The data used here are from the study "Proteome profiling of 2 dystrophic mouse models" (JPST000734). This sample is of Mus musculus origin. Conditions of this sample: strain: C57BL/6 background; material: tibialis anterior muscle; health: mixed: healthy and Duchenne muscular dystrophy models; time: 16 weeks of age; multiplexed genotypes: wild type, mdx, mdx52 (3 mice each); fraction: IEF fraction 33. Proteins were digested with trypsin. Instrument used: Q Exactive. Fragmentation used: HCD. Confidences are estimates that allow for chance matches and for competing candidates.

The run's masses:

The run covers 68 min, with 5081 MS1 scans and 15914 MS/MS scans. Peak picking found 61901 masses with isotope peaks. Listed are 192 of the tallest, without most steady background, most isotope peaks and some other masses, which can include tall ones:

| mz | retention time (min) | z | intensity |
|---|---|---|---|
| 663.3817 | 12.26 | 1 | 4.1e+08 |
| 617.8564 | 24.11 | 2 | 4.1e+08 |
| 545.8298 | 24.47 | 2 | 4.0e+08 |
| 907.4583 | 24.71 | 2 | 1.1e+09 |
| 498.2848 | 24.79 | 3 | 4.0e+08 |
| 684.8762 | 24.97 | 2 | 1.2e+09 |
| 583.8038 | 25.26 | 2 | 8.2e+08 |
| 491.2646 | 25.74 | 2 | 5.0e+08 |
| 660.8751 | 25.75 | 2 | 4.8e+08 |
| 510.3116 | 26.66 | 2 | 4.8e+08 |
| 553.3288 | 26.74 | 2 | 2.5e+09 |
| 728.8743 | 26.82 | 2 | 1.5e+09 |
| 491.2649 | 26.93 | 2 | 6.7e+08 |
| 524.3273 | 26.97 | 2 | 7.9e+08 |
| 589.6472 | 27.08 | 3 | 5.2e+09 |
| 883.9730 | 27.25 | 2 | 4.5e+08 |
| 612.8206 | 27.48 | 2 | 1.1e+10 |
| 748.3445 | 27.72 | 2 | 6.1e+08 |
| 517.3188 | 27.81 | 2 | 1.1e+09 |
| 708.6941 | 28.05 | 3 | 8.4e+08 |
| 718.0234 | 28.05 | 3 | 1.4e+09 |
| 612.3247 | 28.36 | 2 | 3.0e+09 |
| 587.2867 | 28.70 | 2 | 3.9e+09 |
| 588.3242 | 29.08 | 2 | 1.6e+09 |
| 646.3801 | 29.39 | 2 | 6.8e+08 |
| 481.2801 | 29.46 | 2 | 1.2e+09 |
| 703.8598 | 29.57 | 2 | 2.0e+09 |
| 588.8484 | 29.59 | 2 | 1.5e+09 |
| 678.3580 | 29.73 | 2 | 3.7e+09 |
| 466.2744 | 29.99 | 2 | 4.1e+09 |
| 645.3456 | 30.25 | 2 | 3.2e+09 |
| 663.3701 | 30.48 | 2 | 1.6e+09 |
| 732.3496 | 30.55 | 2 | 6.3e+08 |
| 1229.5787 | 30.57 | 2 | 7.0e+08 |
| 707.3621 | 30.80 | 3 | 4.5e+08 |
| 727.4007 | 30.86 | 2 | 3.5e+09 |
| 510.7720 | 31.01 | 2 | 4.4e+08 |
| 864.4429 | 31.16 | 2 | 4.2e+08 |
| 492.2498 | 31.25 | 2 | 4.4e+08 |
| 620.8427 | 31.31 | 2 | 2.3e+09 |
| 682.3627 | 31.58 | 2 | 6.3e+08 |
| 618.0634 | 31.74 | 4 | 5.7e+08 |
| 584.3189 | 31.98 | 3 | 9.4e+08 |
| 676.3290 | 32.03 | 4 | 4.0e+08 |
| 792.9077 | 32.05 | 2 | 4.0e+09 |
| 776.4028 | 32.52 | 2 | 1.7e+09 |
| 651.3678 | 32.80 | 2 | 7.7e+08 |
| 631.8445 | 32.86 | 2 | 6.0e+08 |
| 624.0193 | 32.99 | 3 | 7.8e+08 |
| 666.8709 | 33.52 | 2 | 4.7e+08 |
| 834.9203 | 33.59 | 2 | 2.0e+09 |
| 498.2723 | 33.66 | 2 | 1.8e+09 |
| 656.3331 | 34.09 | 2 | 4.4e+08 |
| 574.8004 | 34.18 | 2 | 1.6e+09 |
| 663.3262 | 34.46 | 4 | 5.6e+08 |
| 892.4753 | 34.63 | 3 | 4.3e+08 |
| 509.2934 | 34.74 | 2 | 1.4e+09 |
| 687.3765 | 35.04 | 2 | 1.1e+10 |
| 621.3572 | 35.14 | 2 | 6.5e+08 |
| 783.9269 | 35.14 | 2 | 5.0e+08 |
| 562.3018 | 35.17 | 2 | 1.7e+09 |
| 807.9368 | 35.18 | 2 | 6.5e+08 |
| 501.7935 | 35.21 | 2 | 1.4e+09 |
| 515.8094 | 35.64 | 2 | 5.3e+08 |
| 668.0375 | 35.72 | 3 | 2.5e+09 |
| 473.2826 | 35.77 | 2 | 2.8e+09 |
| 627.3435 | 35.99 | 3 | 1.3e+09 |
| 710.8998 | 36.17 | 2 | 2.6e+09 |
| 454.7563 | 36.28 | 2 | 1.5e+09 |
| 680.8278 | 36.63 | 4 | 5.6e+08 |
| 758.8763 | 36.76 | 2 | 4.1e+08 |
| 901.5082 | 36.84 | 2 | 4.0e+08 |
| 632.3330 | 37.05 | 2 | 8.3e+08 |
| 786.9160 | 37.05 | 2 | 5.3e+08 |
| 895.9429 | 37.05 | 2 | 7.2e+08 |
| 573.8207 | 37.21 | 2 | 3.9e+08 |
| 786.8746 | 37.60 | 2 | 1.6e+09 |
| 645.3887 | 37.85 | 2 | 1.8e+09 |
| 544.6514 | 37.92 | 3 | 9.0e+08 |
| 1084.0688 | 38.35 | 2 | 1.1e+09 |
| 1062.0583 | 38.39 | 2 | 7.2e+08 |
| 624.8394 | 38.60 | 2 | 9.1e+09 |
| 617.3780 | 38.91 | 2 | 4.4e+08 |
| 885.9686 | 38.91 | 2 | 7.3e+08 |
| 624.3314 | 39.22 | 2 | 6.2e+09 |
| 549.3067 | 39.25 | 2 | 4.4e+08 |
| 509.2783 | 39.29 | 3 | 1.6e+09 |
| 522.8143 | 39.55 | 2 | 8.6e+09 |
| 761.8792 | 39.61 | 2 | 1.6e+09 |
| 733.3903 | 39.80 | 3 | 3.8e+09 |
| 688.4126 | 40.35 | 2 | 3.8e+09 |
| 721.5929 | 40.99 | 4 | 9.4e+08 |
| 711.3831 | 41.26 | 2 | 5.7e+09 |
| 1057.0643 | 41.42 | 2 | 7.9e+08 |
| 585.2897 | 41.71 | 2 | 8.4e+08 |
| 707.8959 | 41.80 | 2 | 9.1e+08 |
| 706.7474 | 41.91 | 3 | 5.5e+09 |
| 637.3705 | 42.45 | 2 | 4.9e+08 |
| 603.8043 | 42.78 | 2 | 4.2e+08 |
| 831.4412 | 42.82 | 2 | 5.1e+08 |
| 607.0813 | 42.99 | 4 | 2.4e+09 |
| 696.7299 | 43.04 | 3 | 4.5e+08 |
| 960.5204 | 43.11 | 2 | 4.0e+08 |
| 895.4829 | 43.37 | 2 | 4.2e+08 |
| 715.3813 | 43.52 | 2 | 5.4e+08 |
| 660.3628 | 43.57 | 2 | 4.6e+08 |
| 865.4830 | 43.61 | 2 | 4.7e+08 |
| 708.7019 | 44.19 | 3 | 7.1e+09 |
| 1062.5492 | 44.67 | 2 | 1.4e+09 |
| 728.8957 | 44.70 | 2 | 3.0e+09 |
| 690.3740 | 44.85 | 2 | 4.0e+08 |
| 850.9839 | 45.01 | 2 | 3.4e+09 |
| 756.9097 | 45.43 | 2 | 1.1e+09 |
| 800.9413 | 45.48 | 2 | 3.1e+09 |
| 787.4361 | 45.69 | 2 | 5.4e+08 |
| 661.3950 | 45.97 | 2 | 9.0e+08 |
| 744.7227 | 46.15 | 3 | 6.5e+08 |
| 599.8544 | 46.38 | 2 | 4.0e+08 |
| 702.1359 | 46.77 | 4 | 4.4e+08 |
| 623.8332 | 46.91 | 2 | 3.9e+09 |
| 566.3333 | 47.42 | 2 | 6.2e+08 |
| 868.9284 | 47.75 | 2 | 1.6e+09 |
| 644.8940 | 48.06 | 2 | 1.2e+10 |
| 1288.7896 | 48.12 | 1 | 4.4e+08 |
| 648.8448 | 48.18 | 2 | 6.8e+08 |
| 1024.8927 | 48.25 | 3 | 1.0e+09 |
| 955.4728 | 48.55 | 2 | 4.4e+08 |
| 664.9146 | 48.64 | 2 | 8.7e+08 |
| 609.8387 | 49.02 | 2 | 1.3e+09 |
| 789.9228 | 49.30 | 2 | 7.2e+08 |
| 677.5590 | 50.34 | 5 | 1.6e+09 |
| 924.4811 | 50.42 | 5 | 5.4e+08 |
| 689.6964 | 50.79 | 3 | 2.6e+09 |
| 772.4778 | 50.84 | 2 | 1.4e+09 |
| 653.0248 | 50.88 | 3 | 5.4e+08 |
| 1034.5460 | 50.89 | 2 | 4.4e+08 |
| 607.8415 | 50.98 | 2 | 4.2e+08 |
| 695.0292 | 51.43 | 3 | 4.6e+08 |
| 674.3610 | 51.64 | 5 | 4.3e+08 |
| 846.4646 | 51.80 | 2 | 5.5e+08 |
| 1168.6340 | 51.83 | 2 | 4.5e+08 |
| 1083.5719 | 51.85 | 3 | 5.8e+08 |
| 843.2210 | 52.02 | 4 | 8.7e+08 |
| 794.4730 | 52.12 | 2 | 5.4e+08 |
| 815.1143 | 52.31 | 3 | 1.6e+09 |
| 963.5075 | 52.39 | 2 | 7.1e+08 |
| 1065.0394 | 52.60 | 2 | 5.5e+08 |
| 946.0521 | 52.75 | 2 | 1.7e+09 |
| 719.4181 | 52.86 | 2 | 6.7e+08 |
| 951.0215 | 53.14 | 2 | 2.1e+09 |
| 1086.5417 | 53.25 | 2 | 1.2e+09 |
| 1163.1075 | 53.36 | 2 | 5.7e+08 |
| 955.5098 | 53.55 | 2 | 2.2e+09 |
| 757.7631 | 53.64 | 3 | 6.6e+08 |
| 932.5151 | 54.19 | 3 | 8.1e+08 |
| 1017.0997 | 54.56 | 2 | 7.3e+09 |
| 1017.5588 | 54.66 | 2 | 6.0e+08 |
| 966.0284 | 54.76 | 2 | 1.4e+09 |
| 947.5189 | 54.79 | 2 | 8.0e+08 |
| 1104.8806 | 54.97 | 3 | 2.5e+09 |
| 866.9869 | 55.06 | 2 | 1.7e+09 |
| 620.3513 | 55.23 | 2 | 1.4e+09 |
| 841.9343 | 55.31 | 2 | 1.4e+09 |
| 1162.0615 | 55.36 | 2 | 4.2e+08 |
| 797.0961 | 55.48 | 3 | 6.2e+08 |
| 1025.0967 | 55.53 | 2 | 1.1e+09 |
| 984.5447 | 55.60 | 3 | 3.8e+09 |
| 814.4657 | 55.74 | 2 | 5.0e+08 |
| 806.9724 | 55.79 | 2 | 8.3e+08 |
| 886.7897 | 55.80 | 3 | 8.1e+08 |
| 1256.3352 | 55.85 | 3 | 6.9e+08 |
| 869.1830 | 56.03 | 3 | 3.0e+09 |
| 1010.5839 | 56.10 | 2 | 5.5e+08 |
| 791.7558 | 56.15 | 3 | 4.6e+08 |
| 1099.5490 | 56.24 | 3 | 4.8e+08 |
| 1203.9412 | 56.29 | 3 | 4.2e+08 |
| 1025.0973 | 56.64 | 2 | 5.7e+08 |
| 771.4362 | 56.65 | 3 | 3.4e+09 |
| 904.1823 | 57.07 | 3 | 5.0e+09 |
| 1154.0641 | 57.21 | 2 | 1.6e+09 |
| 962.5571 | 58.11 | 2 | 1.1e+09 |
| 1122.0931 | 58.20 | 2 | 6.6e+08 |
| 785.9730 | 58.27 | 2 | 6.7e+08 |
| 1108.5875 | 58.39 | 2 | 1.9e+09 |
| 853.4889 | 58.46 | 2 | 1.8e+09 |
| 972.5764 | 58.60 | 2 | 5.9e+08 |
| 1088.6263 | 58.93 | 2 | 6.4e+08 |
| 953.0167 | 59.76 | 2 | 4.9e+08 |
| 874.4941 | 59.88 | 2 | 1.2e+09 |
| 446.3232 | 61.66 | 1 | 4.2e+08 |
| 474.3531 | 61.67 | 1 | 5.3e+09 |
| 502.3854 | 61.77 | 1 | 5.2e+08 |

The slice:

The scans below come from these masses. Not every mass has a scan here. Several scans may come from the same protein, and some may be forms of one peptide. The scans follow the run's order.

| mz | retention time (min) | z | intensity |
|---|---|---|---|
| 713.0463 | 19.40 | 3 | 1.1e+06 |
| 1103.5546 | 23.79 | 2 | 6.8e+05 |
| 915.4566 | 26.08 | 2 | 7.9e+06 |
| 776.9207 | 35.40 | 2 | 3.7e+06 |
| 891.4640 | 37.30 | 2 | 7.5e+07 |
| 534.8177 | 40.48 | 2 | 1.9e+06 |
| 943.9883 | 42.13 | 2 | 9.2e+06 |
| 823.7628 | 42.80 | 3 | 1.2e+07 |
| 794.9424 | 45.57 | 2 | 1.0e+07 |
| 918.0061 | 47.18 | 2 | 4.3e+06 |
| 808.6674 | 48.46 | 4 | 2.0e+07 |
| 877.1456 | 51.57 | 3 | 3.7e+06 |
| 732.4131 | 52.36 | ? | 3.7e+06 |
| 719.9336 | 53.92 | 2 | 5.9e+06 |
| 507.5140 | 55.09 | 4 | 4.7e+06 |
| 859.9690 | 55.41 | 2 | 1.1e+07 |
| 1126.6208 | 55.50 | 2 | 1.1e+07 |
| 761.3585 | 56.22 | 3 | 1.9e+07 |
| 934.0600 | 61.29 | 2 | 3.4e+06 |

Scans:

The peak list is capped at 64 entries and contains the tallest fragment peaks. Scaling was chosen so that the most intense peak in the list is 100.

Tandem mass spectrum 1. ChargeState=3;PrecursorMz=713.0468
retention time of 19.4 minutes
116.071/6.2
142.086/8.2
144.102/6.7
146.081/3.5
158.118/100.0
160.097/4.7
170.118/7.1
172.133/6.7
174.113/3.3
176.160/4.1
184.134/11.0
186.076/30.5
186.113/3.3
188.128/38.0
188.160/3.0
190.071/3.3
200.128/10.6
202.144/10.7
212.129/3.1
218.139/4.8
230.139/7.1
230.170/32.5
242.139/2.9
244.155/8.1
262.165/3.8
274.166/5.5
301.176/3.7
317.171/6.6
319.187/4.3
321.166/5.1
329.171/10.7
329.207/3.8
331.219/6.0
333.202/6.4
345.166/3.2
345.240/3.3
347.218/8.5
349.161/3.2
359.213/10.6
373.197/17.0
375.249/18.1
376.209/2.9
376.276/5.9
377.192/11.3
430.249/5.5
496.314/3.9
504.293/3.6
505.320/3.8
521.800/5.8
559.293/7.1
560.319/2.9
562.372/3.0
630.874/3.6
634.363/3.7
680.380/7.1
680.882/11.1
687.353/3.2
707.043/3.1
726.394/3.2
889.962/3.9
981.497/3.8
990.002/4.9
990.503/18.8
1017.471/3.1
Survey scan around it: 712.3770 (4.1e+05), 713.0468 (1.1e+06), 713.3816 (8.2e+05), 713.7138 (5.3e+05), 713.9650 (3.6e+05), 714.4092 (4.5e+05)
Interpretation: (tmt)-EAEQGSGEEK(tmt)EEK(tmt)
Probability: 0.90
Assignments: intact tag 230.17, y2-H2O++ 244.16, a1 331.22, b1 359.21, y1 376.28, b2 430.25, y4++ 496.31, y2 505.32, b3 559.29, y3 634.36, b4 687.35, precursor-H2O+++ 707.04, y12++ 889.96, b8 1017.47

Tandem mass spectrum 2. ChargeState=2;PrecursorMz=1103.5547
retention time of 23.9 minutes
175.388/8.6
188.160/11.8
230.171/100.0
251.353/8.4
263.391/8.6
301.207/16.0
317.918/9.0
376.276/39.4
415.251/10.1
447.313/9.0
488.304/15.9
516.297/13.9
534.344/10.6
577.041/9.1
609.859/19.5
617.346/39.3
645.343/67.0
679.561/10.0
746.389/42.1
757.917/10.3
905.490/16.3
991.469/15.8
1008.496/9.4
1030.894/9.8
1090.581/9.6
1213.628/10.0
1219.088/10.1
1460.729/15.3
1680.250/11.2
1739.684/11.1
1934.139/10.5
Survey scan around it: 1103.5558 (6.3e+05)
Interpretation: (tmt)-AGGTETPSANGEAGGGESAK(tmt)
Probability: 0.90
Assignments: intact tag 230.17, b1 301.21, y1 376.28, b3 415.25, y2 447.31, a4 488.30, b4 516.30, y3 534.34, a5 617.35, b5 645.34, b6 746.39, y8 905.49, y14 1460.73

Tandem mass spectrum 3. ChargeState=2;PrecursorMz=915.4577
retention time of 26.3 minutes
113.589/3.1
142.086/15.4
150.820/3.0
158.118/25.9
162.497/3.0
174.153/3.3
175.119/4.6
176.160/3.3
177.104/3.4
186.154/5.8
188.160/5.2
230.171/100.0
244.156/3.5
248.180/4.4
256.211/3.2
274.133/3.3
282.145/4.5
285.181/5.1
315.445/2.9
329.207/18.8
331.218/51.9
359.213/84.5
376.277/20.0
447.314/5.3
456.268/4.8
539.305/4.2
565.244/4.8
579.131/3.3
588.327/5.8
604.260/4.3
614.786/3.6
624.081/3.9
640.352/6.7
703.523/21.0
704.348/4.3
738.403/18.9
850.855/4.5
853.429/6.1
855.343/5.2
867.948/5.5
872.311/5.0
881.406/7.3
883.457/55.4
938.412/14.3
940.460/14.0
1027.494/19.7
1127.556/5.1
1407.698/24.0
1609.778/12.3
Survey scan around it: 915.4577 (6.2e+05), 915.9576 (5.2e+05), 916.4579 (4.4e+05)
Interpretation: (tmt)-EPM(ox)TVSSDQM(diox)AK(tmt)
Probability: 0.90
Assignments: intact tag 230.17, a1 331.22, b1 359.21, y1 376.28, y2 447.31, b2 456.27, b3-CH4SO 539.31, b4-CH4SO 640.35, b4 704.35, y4 738.40, y5 853.43, precursor-CH4SO++ 883.46, y6 940.46, y7 1027.49, y11-CH4SO 1407.70

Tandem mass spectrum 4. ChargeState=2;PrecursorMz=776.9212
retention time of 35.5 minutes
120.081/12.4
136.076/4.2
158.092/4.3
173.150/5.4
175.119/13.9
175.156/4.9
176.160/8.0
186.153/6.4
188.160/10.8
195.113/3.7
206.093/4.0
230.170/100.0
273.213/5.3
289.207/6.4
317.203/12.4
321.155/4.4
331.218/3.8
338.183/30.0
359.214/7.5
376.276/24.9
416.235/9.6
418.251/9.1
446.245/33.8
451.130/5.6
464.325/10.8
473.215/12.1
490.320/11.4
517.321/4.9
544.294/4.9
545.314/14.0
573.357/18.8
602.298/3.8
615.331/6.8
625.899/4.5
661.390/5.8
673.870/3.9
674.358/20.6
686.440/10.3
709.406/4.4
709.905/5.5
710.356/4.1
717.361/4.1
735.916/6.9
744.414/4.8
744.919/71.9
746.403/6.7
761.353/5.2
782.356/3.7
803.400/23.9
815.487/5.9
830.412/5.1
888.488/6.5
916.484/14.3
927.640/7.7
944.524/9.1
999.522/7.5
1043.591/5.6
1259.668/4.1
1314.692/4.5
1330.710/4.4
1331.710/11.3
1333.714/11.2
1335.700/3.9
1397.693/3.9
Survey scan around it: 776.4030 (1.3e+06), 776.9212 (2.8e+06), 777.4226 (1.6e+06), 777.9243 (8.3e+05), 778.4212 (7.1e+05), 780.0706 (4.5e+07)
Interpretation: (tmt)-SEVEELM(ox)NK(tmt)
Probability: 0.99
Assignments: intact tag 230.17, a1 289.21, b1 317.20, y1 376.28, a2 418.25, b2 446.25, y2 490.32, a3 517.32, b3 545.31, y3-CH4SO 573.36, b4 674.36, y4-CH4SO 686.44, precursor-CH4SO++ 744.92, b5 803.40, y5-CH4SO 815.49, a6 888.49, b6 916.48, y6-CH4SO 944.52, b7-CH4SO 999.52, y7-CH4SO 1043.59

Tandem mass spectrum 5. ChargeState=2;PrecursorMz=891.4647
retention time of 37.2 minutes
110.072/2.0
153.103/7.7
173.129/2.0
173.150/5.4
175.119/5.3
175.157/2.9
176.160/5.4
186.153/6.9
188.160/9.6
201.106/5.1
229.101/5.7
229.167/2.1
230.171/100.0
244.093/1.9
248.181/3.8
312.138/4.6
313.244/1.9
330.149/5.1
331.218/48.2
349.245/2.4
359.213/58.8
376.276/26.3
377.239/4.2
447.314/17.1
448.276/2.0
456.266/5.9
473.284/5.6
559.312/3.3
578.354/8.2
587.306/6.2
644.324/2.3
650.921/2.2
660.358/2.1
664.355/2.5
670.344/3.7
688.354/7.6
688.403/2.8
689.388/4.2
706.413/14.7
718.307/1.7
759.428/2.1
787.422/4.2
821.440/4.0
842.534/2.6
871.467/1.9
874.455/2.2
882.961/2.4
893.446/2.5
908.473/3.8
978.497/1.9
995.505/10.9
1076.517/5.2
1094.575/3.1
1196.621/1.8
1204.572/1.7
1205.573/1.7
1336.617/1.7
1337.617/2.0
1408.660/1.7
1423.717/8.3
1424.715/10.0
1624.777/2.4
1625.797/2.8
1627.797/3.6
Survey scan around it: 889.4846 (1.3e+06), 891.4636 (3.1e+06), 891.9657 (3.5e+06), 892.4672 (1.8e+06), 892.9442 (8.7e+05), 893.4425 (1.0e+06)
Compared with scan 3, the neutral mass is about 47.99 Da lighter. Recurring here: that scan's b1, b2, y1 and y2.
Interpretation: (tmt)-EPMTVSSDQMAK(tmt)
Probability: 0.99
Assignments: int. PM-CO 201.11, int. PM 229.10, intact tag 230.17, int. DQ 244.09, int. PMT-H2O 312.14, int. PMT 330.15, a1 331.22, b1 359.21, y1 376.28, y2 447.31, b2 456.27, a3 559.31, y3 578.35, b3 587.31, a4 660.36, b4-H2O 670.34, b4 688.35, y4-H2O 688.40, y4-NH3 689.39, y4 706.41, a5 759.43, b5 787.42, y5 821.44, b6 874.46, y6 908.47, y7 995.51, b8 1076.52, y8 1094.58, b9 1204.57, b9 iso1 1205.57, y11 1423.72, y11 iso1 1424.72

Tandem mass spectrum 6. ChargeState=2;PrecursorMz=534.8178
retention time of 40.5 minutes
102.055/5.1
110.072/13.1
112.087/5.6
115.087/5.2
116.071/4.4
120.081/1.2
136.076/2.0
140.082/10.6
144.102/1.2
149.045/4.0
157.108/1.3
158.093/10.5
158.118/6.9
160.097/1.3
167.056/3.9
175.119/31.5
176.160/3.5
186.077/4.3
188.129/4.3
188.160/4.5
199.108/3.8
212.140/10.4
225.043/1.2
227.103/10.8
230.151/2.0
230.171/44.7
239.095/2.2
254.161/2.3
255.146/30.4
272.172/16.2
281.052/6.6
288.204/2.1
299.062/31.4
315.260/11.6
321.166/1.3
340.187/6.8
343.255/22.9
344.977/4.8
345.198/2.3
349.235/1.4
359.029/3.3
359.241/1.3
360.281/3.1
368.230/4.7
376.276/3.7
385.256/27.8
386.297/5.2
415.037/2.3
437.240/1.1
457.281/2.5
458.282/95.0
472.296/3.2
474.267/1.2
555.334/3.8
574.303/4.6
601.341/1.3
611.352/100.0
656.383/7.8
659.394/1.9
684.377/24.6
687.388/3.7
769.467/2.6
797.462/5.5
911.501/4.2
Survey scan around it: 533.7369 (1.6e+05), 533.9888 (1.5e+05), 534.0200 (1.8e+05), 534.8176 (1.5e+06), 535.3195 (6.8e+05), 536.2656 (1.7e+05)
Interpretation: (tmt)-LDPELPR
Probability: 0.98
Assignments: E immonium 102.06, R-NH3 immonium 112.09, y1-H2O 157.11, y1-NH3 158.09, y1 175.12, int. PE-CO 199.11, int. PE 227.10, intact tag 230.17, y2-H2O 254.16, y2-NH3 255.15, y2 272.17, a1 315.26, int. PEL 340.19, b1 343.26, y3-NH3 368.23, y3 385.26, int. PELP 437.24, b2 458.28, b3 555.33, y5 611.35, a4 656.38, b4 684.38, a5 769.47, b5 797.46

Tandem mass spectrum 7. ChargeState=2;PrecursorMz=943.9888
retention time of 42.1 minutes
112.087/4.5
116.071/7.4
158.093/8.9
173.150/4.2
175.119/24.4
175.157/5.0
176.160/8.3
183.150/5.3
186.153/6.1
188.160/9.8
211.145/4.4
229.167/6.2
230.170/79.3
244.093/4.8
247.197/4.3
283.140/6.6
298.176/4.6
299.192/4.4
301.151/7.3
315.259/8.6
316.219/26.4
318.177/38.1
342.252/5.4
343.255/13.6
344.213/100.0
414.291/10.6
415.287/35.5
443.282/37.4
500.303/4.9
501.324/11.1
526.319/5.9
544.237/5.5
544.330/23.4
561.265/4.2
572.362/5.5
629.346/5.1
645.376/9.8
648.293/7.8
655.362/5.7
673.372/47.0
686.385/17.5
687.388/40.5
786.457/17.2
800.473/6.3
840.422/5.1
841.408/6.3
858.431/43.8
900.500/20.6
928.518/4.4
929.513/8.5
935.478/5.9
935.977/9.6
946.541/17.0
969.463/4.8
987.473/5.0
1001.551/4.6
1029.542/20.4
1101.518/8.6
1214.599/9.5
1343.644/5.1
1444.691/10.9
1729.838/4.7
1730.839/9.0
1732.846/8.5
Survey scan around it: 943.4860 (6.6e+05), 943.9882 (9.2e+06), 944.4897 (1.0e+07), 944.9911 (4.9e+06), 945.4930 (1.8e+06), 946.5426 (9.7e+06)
Interpretation: (tmt)-NVTELNEPLSNEE(me)R
Probability: 0.90
Assignments: R-NH3 immonium 112.09, y1-NH3 158.09, y1 175.12, int. PL-CO 183.15, int. PL 211.15, intact tag 230.17, int. NE 244.09, int. PLS 298.18, y2-NH3 301.15, a1 316.22, y2 318.18, b1 344.21, a2 415.29, b2 443.28, b3-H2O 526.32, y4-NH3 544.24, b3 544.33, y4 561.27, a4 645.38, y5 648.29, b4-H2O 655.36, b4 673.37, b5 786.46, y7-H2O 840.42, y7-NH3 841.41, y7 858.43, b6 900.50, precursor-NH3++ 935.48, precursor-NH3++ iso1 935.98, y8-H2O 969.46, y8 987.47, a7 1001.55, b7 1029.54, y9 1101.52, y10 1214.60, y11 1343.64, y12 1444.69

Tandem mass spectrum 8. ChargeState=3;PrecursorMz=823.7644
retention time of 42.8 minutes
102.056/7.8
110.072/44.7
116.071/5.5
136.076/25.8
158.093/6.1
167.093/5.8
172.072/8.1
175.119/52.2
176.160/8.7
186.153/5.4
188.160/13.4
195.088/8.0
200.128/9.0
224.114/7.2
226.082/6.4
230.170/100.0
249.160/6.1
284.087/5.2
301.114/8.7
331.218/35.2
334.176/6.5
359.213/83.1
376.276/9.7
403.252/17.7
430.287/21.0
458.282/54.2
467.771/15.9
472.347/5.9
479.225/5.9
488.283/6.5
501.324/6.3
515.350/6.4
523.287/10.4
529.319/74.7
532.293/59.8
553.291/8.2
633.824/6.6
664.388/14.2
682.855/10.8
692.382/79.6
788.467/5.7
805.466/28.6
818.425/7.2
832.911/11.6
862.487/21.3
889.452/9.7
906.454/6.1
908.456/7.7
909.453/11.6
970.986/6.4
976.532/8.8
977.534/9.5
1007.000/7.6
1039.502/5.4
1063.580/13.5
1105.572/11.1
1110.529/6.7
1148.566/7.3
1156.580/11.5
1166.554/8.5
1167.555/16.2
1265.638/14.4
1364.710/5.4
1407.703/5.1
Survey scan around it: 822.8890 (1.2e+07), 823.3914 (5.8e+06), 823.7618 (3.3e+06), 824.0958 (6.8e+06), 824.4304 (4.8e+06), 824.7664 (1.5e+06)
Interpretation: (tmt)-EVAYLGNEVSDEEC(cam)LK(tmt)R
Probability: 0.99
Assignments: E immonium 102.06, Y immonium 136.08, y1-NH3 158.09, int. GN 172.07, y1 175.12, intact tag 230.17, int. GNE 301.11, a1 331.22, int. VAY 334.18, b1 359.21, y4++ 403.25, a2 430.29, b2 458.28, y5++ 467.77, a3 501.32, y2-NH3 515.35, y6-H2O++ 523.29, b3 529.32, y6++ 532.29, a4 664.39, y9++ 682.86, b4 692.38, y4-NH3 788.47, b5 805.47, y12++ 832.91, b6 862.49, y13++ 889.45, y14++ 970.99, b7 976.53, b7 iso1 977.53, y6 1063.58, b8 1105.57, y8 1265.64, y9 1364.71

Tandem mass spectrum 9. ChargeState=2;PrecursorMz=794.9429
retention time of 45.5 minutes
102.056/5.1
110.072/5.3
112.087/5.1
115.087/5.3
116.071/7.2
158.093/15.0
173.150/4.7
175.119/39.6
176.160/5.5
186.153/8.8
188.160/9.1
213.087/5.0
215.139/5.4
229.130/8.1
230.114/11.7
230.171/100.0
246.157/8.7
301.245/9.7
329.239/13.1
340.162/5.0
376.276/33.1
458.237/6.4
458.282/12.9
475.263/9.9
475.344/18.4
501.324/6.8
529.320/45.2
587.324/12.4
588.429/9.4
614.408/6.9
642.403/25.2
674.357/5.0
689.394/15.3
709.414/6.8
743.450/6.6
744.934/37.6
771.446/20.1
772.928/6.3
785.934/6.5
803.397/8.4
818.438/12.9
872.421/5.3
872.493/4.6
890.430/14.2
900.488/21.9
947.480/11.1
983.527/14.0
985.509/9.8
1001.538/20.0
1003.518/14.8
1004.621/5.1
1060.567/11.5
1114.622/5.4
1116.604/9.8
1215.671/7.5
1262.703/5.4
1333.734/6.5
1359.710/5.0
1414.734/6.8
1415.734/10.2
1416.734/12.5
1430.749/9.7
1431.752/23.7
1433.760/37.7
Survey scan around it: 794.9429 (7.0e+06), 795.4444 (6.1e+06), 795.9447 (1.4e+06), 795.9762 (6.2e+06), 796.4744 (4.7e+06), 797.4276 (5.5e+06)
Interpretation: (tmt)-AK(succ)LEETITQAR
Probability: 0.90
Assignments: E immonium 102.06, R-NH3 immonium 112.09, y1-NH3 158.09, y1 175.12, y2-NH3 229.13, intact tag 230.17, y2 246.16, y4-NH3 458.24, y4 475.26, a2 501.32, b2 529.32, a3 614.41, b3 642.40, y6 689.39, a4 743.45, b4 771.45, precursor-H2O++ 785.93, y7 818.44, a5 872.49, b5 900.49, y8 947.48, b6-H2O 983.53, b6 1001.54, y9 1060.57, b7 1114.62, b8 1215.67

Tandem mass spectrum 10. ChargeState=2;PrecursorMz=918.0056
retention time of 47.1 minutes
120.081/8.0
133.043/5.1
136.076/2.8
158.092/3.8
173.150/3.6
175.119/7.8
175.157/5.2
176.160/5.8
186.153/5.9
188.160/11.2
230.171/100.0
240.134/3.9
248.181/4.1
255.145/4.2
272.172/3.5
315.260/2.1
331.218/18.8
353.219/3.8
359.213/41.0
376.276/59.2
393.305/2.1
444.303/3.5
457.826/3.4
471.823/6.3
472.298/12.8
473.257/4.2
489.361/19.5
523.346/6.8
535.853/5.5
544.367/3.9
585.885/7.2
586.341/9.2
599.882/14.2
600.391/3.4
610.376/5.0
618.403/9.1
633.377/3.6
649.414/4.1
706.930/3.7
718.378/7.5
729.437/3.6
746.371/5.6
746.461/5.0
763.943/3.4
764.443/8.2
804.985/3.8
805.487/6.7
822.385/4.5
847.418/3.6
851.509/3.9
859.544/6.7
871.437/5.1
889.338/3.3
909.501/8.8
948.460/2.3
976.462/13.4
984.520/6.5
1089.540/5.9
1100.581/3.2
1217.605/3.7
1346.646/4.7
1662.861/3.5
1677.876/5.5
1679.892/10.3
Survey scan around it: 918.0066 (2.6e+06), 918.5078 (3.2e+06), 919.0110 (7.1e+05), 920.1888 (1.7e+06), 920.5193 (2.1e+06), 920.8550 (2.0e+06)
Interpretation: (tmt)-ELNC(cam)TELQELK(tmt)
Probability: 0.99
Assignments: C(cam) immonium 133.04, intact tag 230.17, a1 331.22, b1 359.21, y1 376.28, a2 444.30, b2 472.30, y2 489.36, b3 586.34, y3-H2O 600.39, y3 618.40, a4 718.38, y4-NH3 729.44, b4 746.37, y4 746.46, b5 847.42, y5 859.54, a6 948.46, b6 976.46, b7 1089.54, b8 1217.61, b9 1346.65

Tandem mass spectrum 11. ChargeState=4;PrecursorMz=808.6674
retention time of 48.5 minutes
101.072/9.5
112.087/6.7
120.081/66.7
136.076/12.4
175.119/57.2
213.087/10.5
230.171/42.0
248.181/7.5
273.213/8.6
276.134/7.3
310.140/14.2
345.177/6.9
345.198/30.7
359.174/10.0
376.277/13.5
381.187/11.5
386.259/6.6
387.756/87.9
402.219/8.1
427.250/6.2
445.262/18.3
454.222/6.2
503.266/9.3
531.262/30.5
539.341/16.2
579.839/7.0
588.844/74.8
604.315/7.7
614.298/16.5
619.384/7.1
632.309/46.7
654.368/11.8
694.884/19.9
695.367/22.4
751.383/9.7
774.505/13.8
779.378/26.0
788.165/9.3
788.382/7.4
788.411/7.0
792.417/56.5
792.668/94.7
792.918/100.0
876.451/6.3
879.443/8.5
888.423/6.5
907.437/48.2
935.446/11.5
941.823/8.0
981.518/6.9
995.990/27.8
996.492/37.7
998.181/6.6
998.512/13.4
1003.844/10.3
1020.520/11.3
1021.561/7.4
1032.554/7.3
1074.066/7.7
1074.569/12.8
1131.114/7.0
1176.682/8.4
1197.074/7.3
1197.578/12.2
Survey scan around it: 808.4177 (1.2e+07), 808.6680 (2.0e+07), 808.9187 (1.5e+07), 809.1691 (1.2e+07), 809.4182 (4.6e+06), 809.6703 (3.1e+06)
Interpretation: (tmt)-DGETFQLM(ox)GLYGREPDLSSDIK(tmt)ER isolated at M+1
Probability: 0.99
Assignments: Q immonium 101.07, R-NH3 immonium 112.09, F immonium 120.08, Y immonium 136.08, y1 175.12, int. PD 213.09, intact tag 230.17, int. FQ 276.13, b1 345.20, y4++ 387.76, b2 402.22, a3 503.27, b3 531.26, y8-H2O++ 579.84, y8++ 588.84, a4 604.32, b4-H2O 614.30, b4 632.31, y10++ 694.88, a5 751.38, y4 774.51, b5 779.38, precursor-CH4SO++++ 792.42, precursor-CH4SO++++ iso1 792.67, precursor-CH4SO++++ iso2 792.92, a6 879.44, b6 907.44, b7 1020.52, y16++ 1032.55, y8 1176.68

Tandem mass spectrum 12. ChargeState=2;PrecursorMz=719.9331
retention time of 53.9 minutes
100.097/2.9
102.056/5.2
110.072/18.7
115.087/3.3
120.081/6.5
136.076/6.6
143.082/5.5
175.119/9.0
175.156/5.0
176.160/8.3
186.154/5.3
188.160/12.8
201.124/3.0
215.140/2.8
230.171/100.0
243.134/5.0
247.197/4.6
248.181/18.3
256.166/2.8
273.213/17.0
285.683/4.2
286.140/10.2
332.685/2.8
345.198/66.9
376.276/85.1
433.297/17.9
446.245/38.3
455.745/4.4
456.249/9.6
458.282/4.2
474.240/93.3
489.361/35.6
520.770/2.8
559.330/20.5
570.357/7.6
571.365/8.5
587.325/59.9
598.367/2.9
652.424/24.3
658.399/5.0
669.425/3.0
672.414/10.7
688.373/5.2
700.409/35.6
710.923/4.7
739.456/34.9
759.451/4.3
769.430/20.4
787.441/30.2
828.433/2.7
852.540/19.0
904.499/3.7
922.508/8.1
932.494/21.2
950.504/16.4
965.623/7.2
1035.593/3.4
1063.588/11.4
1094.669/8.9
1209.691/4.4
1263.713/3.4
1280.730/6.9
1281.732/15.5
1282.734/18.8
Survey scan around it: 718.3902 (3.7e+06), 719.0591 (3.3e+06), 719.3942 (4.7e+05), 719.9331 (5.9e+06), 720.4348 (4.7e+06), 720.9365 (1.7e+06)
Interpretation: (tmt)-DELLSYIK(tmt)
Probability: 0.99
Assignments: E immonium 102.06, Y immonium 136.08, int. LS 201.12, int. EL-CO 215.14, intact tag 230.17, int. EL 243.13, b1 345.20, y1 376.28, a2 446.25, b2 474.24, y2 489.36, a3 559.33, b3 587.33, y3 652.42, a4 672.41, b4 700.41, precursor-H2O++ 710.92, y4 739.46, a5 759.45, b5-H2O 769.43, b5 787.44, y5 852.54, a6 922.51, b6-H2O 932.49, b6 950.50, y6 965.62, a7 1035.59, b7 1063.59, y7 1094.67

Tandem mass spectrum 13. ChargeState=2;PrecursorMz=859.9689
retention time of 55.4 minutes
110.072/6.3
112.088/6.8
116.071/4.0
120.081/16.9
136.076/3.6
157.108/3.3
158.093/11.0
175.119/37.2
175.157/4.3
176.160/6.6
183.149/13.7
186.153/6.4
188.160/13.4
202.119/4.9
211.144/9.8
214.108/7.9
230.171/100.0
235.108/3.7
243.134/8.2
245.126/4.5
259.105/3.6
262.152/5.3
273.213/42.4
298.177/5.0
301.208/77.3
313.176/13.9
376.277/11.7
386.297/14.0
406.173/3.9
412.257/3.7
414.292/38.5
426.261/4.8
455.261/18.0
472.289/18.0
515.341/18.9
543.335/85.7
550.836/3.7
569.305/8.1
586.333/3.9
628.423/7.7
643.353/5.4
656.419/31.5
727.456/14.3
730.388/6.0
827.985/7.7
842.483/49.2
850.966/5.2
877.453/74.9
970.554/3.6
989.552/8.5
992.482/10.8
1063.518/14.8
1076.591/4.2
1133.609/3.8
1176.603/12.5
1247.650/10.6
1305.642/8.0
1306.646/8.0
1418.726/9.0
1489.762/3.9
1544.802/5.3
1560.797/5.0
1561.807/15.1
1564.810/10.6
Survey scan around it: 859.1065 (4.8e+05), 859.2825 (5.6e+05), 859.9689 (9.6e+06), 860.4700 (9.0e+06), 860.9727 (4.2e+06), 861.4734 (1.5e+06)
Interpretation: (tmt)-ALEIADFSGNPLSR
Probability: 0.99
Assignments: R-NH3 immonium 112.09, F immonium 120.08, y1-H2O 157.11, y1-NH3 158.09, y1 175.12, int. PL-CO 183.15, int. PL 211.14, intact tag 230.17, int. FS 235.11, int. LE 243.13, y2-NH3 245.13, int. SGN 259.11, y2 262.15, a1 273.21, int. PLS 298.18, b1 301.21, a2 386.30, int. FSGN 406.17, b2 414.29, y4-NH3 455.26, y4 472.29, a3 515.34, b3 543.34, y5-NH3 569.31, y5 586.33, a4 628.42, y6 643.35, b4 656.42, b5 727.46, y7 730.39, b6 842.48, precursor-H2O++ 850.97, y8 877.45, b7 989.55, y9 992.48, y10 1063.52, b8 1076.59, b9 1133.61, y11 1176.60, b10 1247.65, y12 1305.64, y12 iso1 1306.65, y13 1418.73

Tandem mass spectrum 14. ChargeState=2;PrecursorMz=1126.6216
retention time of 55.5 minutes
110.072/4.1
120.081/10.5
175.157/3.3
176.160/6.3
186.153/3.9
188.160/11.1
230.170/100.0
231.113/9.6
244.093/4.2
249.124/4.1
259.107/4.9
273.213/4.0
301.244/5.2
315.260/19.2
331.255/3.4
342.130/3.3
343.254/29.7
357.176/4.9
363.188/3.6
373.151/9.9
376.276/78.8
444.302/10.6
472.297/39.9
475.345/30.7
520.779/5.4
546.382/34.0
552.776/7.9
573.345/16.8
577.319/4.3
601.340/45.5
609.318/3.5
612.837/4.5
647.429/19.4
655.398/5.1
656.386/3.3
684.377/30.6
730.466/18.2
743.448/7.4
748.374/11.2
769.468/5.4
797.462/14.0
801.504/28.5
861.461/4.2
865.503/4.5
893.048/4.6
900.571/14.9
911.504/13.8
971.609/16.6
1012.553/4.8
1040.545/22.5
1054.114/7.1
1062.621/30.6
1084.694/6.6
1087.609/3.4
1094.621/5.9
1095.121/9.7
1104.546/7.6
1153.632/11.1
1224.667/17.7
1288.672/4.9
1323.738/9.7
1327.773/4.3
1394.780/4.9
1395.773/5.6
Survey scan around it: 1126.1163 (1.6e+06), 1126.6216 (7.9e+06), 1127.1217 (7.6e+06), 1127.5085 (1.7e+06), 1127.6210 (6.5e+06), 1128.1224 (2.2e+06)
Interpretation: (tmt)-LEEM(ox)INELAVAM(ox)TAVK(tmt)
Probability: 0.99
Assignments: intact tag 230.17, int. NE 244.09, a1 315.26, b1 343.25, int. INE 357.18, y1 376.28, a2 444.30, b2 472.30, y2 475.35, y3 546.38, a3 573.35, b3 601.34, y4 647.43, b4-CH4SO 684.38, y5-CH4SO 730.47, b4 748.37, b5-CH4SO 797.46, y6-CH4SO 801.50, b5 861.46, y6 865.50, y7-CH4SO 900.57, b6-CH4SO 911.50, y8-CH4SO 971.61, b7-CH4SO 1040.55, y9-CH4SO 1084.69, precursor-CH4SO++ 1094.62, precursor-CH4SO++ iso1 1095.12, b7 1104.55, b8-CH4SO 1153.63, b9-CH4SO 1224.67, b9 1288.67, b10-CH4SO 1323.74, y11-CH4SO 1327.77, b11-CH4SO 1394.78, b11-CH4SO iso1 1395.77

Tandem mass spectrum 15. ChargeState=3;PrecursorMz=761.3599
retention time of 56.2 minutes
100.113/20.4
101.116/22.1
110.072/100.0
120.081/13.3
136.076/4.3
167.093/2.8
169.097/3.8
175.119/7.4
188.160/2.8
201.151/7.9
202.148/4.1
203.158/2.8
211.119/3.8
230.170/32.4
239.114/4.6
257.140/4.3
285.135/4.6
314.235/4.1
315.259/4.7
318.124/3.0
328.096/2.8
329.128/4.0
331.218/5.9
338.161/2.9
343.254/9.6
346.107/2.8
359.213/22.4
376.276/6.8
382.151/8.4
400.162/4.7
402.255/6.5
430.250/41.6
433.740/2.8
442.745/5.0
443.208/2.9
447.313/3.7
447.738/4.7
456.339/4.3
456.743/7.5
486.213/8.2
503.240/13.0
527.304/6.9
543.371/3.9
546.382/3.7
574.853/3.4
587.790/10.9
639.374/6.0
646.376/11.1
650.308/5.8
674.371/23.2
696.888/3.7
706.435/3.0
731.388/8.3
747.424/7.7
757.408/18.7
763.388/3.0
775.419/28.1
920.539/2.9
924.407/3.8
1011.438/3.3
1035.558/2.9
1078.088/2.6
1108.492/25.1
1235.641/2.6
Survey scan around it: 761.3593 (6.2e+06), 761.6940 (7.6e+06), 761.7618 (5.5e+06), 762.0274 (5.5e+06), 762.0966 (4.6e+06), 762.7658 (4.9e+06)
Interpretation: none found

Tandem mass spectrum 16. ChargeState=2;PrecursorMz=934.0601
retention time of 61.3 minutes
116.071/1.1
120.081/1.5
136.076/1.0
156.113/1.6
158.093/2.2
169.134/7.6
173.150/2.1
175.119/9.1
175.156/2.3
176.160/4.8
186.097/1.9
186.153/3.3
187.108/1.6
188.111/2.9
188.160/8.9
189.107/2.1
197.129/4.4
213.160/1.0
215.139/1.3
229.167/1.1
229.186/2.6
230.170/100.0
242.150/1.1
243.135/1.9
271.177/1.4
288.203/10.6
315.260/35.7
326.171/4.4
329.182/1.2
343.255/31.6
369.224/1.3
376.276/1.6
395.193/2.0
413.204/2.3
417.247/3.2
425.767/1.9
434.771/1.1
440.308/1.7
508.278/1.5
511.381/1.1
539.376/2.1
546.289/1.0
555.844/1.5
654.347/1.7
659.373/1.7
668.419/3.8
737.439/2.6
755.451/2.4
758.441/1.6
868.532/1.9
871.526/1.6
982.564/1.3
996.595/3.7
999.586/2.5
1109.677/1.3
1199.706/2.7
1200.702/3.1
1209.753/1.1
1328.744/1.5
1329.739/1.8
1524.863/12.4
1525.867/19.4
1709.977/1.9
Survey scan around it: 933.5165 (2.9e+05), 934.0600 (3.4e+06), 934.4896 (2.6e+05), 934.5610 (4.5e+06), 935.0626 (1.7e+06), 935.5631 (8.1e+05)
Interpretation: (tmt)-LPVESIQIVLEELR
Probability: 0.99
Assignments: y1-NH3 158.09, int. PV-CO 169.13, y1 175.12, int. PV 197.13, int. IV 213.16, int. LE-CO 215.14, intact tag 230.17, int. IQ 242.15, int. LE 243.14, y2-NH3 271.18, y2 288.20, a1 315.26, int. PVE 326.17, int. SIQ 329.18, b1 343.26, int. PVES 413.20, y3 417.25, b2 440.31, a3 511.38, b3 539.38, y4 546.29, int. PVESIQ 654.35, y5 659.37, b4 668.42, b5-H2O 737.44, b5 755.45, y6 758.44, b6 868.53, y7 871.53, y8-NH3 982.56, b7 996.60, y8 999.59, b8 1109.68, y10 1199.71, y10 iso1 1200.70, y11 1328.74, y11 iso1 1329.74, y13 1524.86, y13 iso1 1525.87

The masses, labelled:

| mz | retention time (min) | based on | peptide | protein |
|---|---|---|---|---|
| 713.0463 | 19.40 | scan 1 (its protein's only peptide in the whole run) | (tmt)-EAEQGSGEEK(tmt)EEK(tmt) | Abcf1 (rests on one peptide) |
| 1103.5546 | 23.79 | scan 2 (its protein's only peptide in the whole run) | (tmt)-AGGTETPSANGEAGGGESAK(tmt) | Dnajb12 (rests on one peptide) |
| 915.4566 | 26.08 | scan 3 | (tmt)-EPM(ox)TVSSDQM(diox)AK(tmt) | Ca3 |
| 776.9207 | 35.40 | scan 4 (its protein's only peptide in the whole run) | (tmt)-SEVEELM(ox)NK(tmt) | Arhgap10 (rests on one peptide) |
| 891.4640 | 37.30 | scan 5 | (tmt)-EPMTVSSDQMAK(tmt) | Ca3 |
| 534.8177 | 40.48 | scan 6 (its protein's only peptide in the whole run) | (tmt)-LDPELPR | Ahnak2 (rests on one peptide) |
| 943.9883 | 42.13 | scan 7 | (tmt)-NVTELNEPLSNEE(me)R | Ywhag |
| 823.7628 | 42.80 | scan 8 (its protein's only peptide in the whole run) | (tmt)-EVAYLGNEVSDEEC(cam)LK(tmt)R | Cmas (rests on one peptide) |
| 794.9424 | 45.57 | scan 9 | (tmt)-AK(succ)LEETITQAR | Cacna2d1 |
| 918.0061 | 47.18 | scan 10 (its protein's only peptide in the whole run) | (tmt)-ELNC(cam)TELQELK(tmt) | Tbc1d24 (rests on one peptide) |
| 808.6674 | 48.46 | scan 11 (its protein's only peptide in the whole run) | (tmt)-DGETFQLM(ox)GLYGREPDLSSDIK(tmt)ER isolated at M+1 | Mup11 (or a close relative) (rests on one peptide) |
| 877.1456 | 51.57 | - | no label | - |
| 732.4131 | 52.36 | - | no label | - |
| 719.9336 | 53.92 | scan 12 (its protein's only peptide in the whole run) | (tmt)-DELLSYIK(tmt) | Trnt1 (rests on one peptide) |
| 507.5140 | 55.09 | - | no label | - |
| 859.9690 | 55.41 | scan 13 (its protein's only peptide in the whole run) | (tmt)-ALEIADFSGNPLSR | Scrib (rests on one peptide) |
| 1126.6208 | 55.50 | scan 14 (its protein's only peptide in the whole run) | (tmt)-LEEM(ox)INELAVAM(ox)TAVK(tmt) | Tmed2 (rests on one peptide) |
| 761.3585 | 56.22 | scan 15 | no label | - |
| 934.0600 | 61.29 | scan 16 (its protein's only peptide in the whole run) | (tmt)-LPVESIQIVLEELR | Vps25 (rests on one peptide) |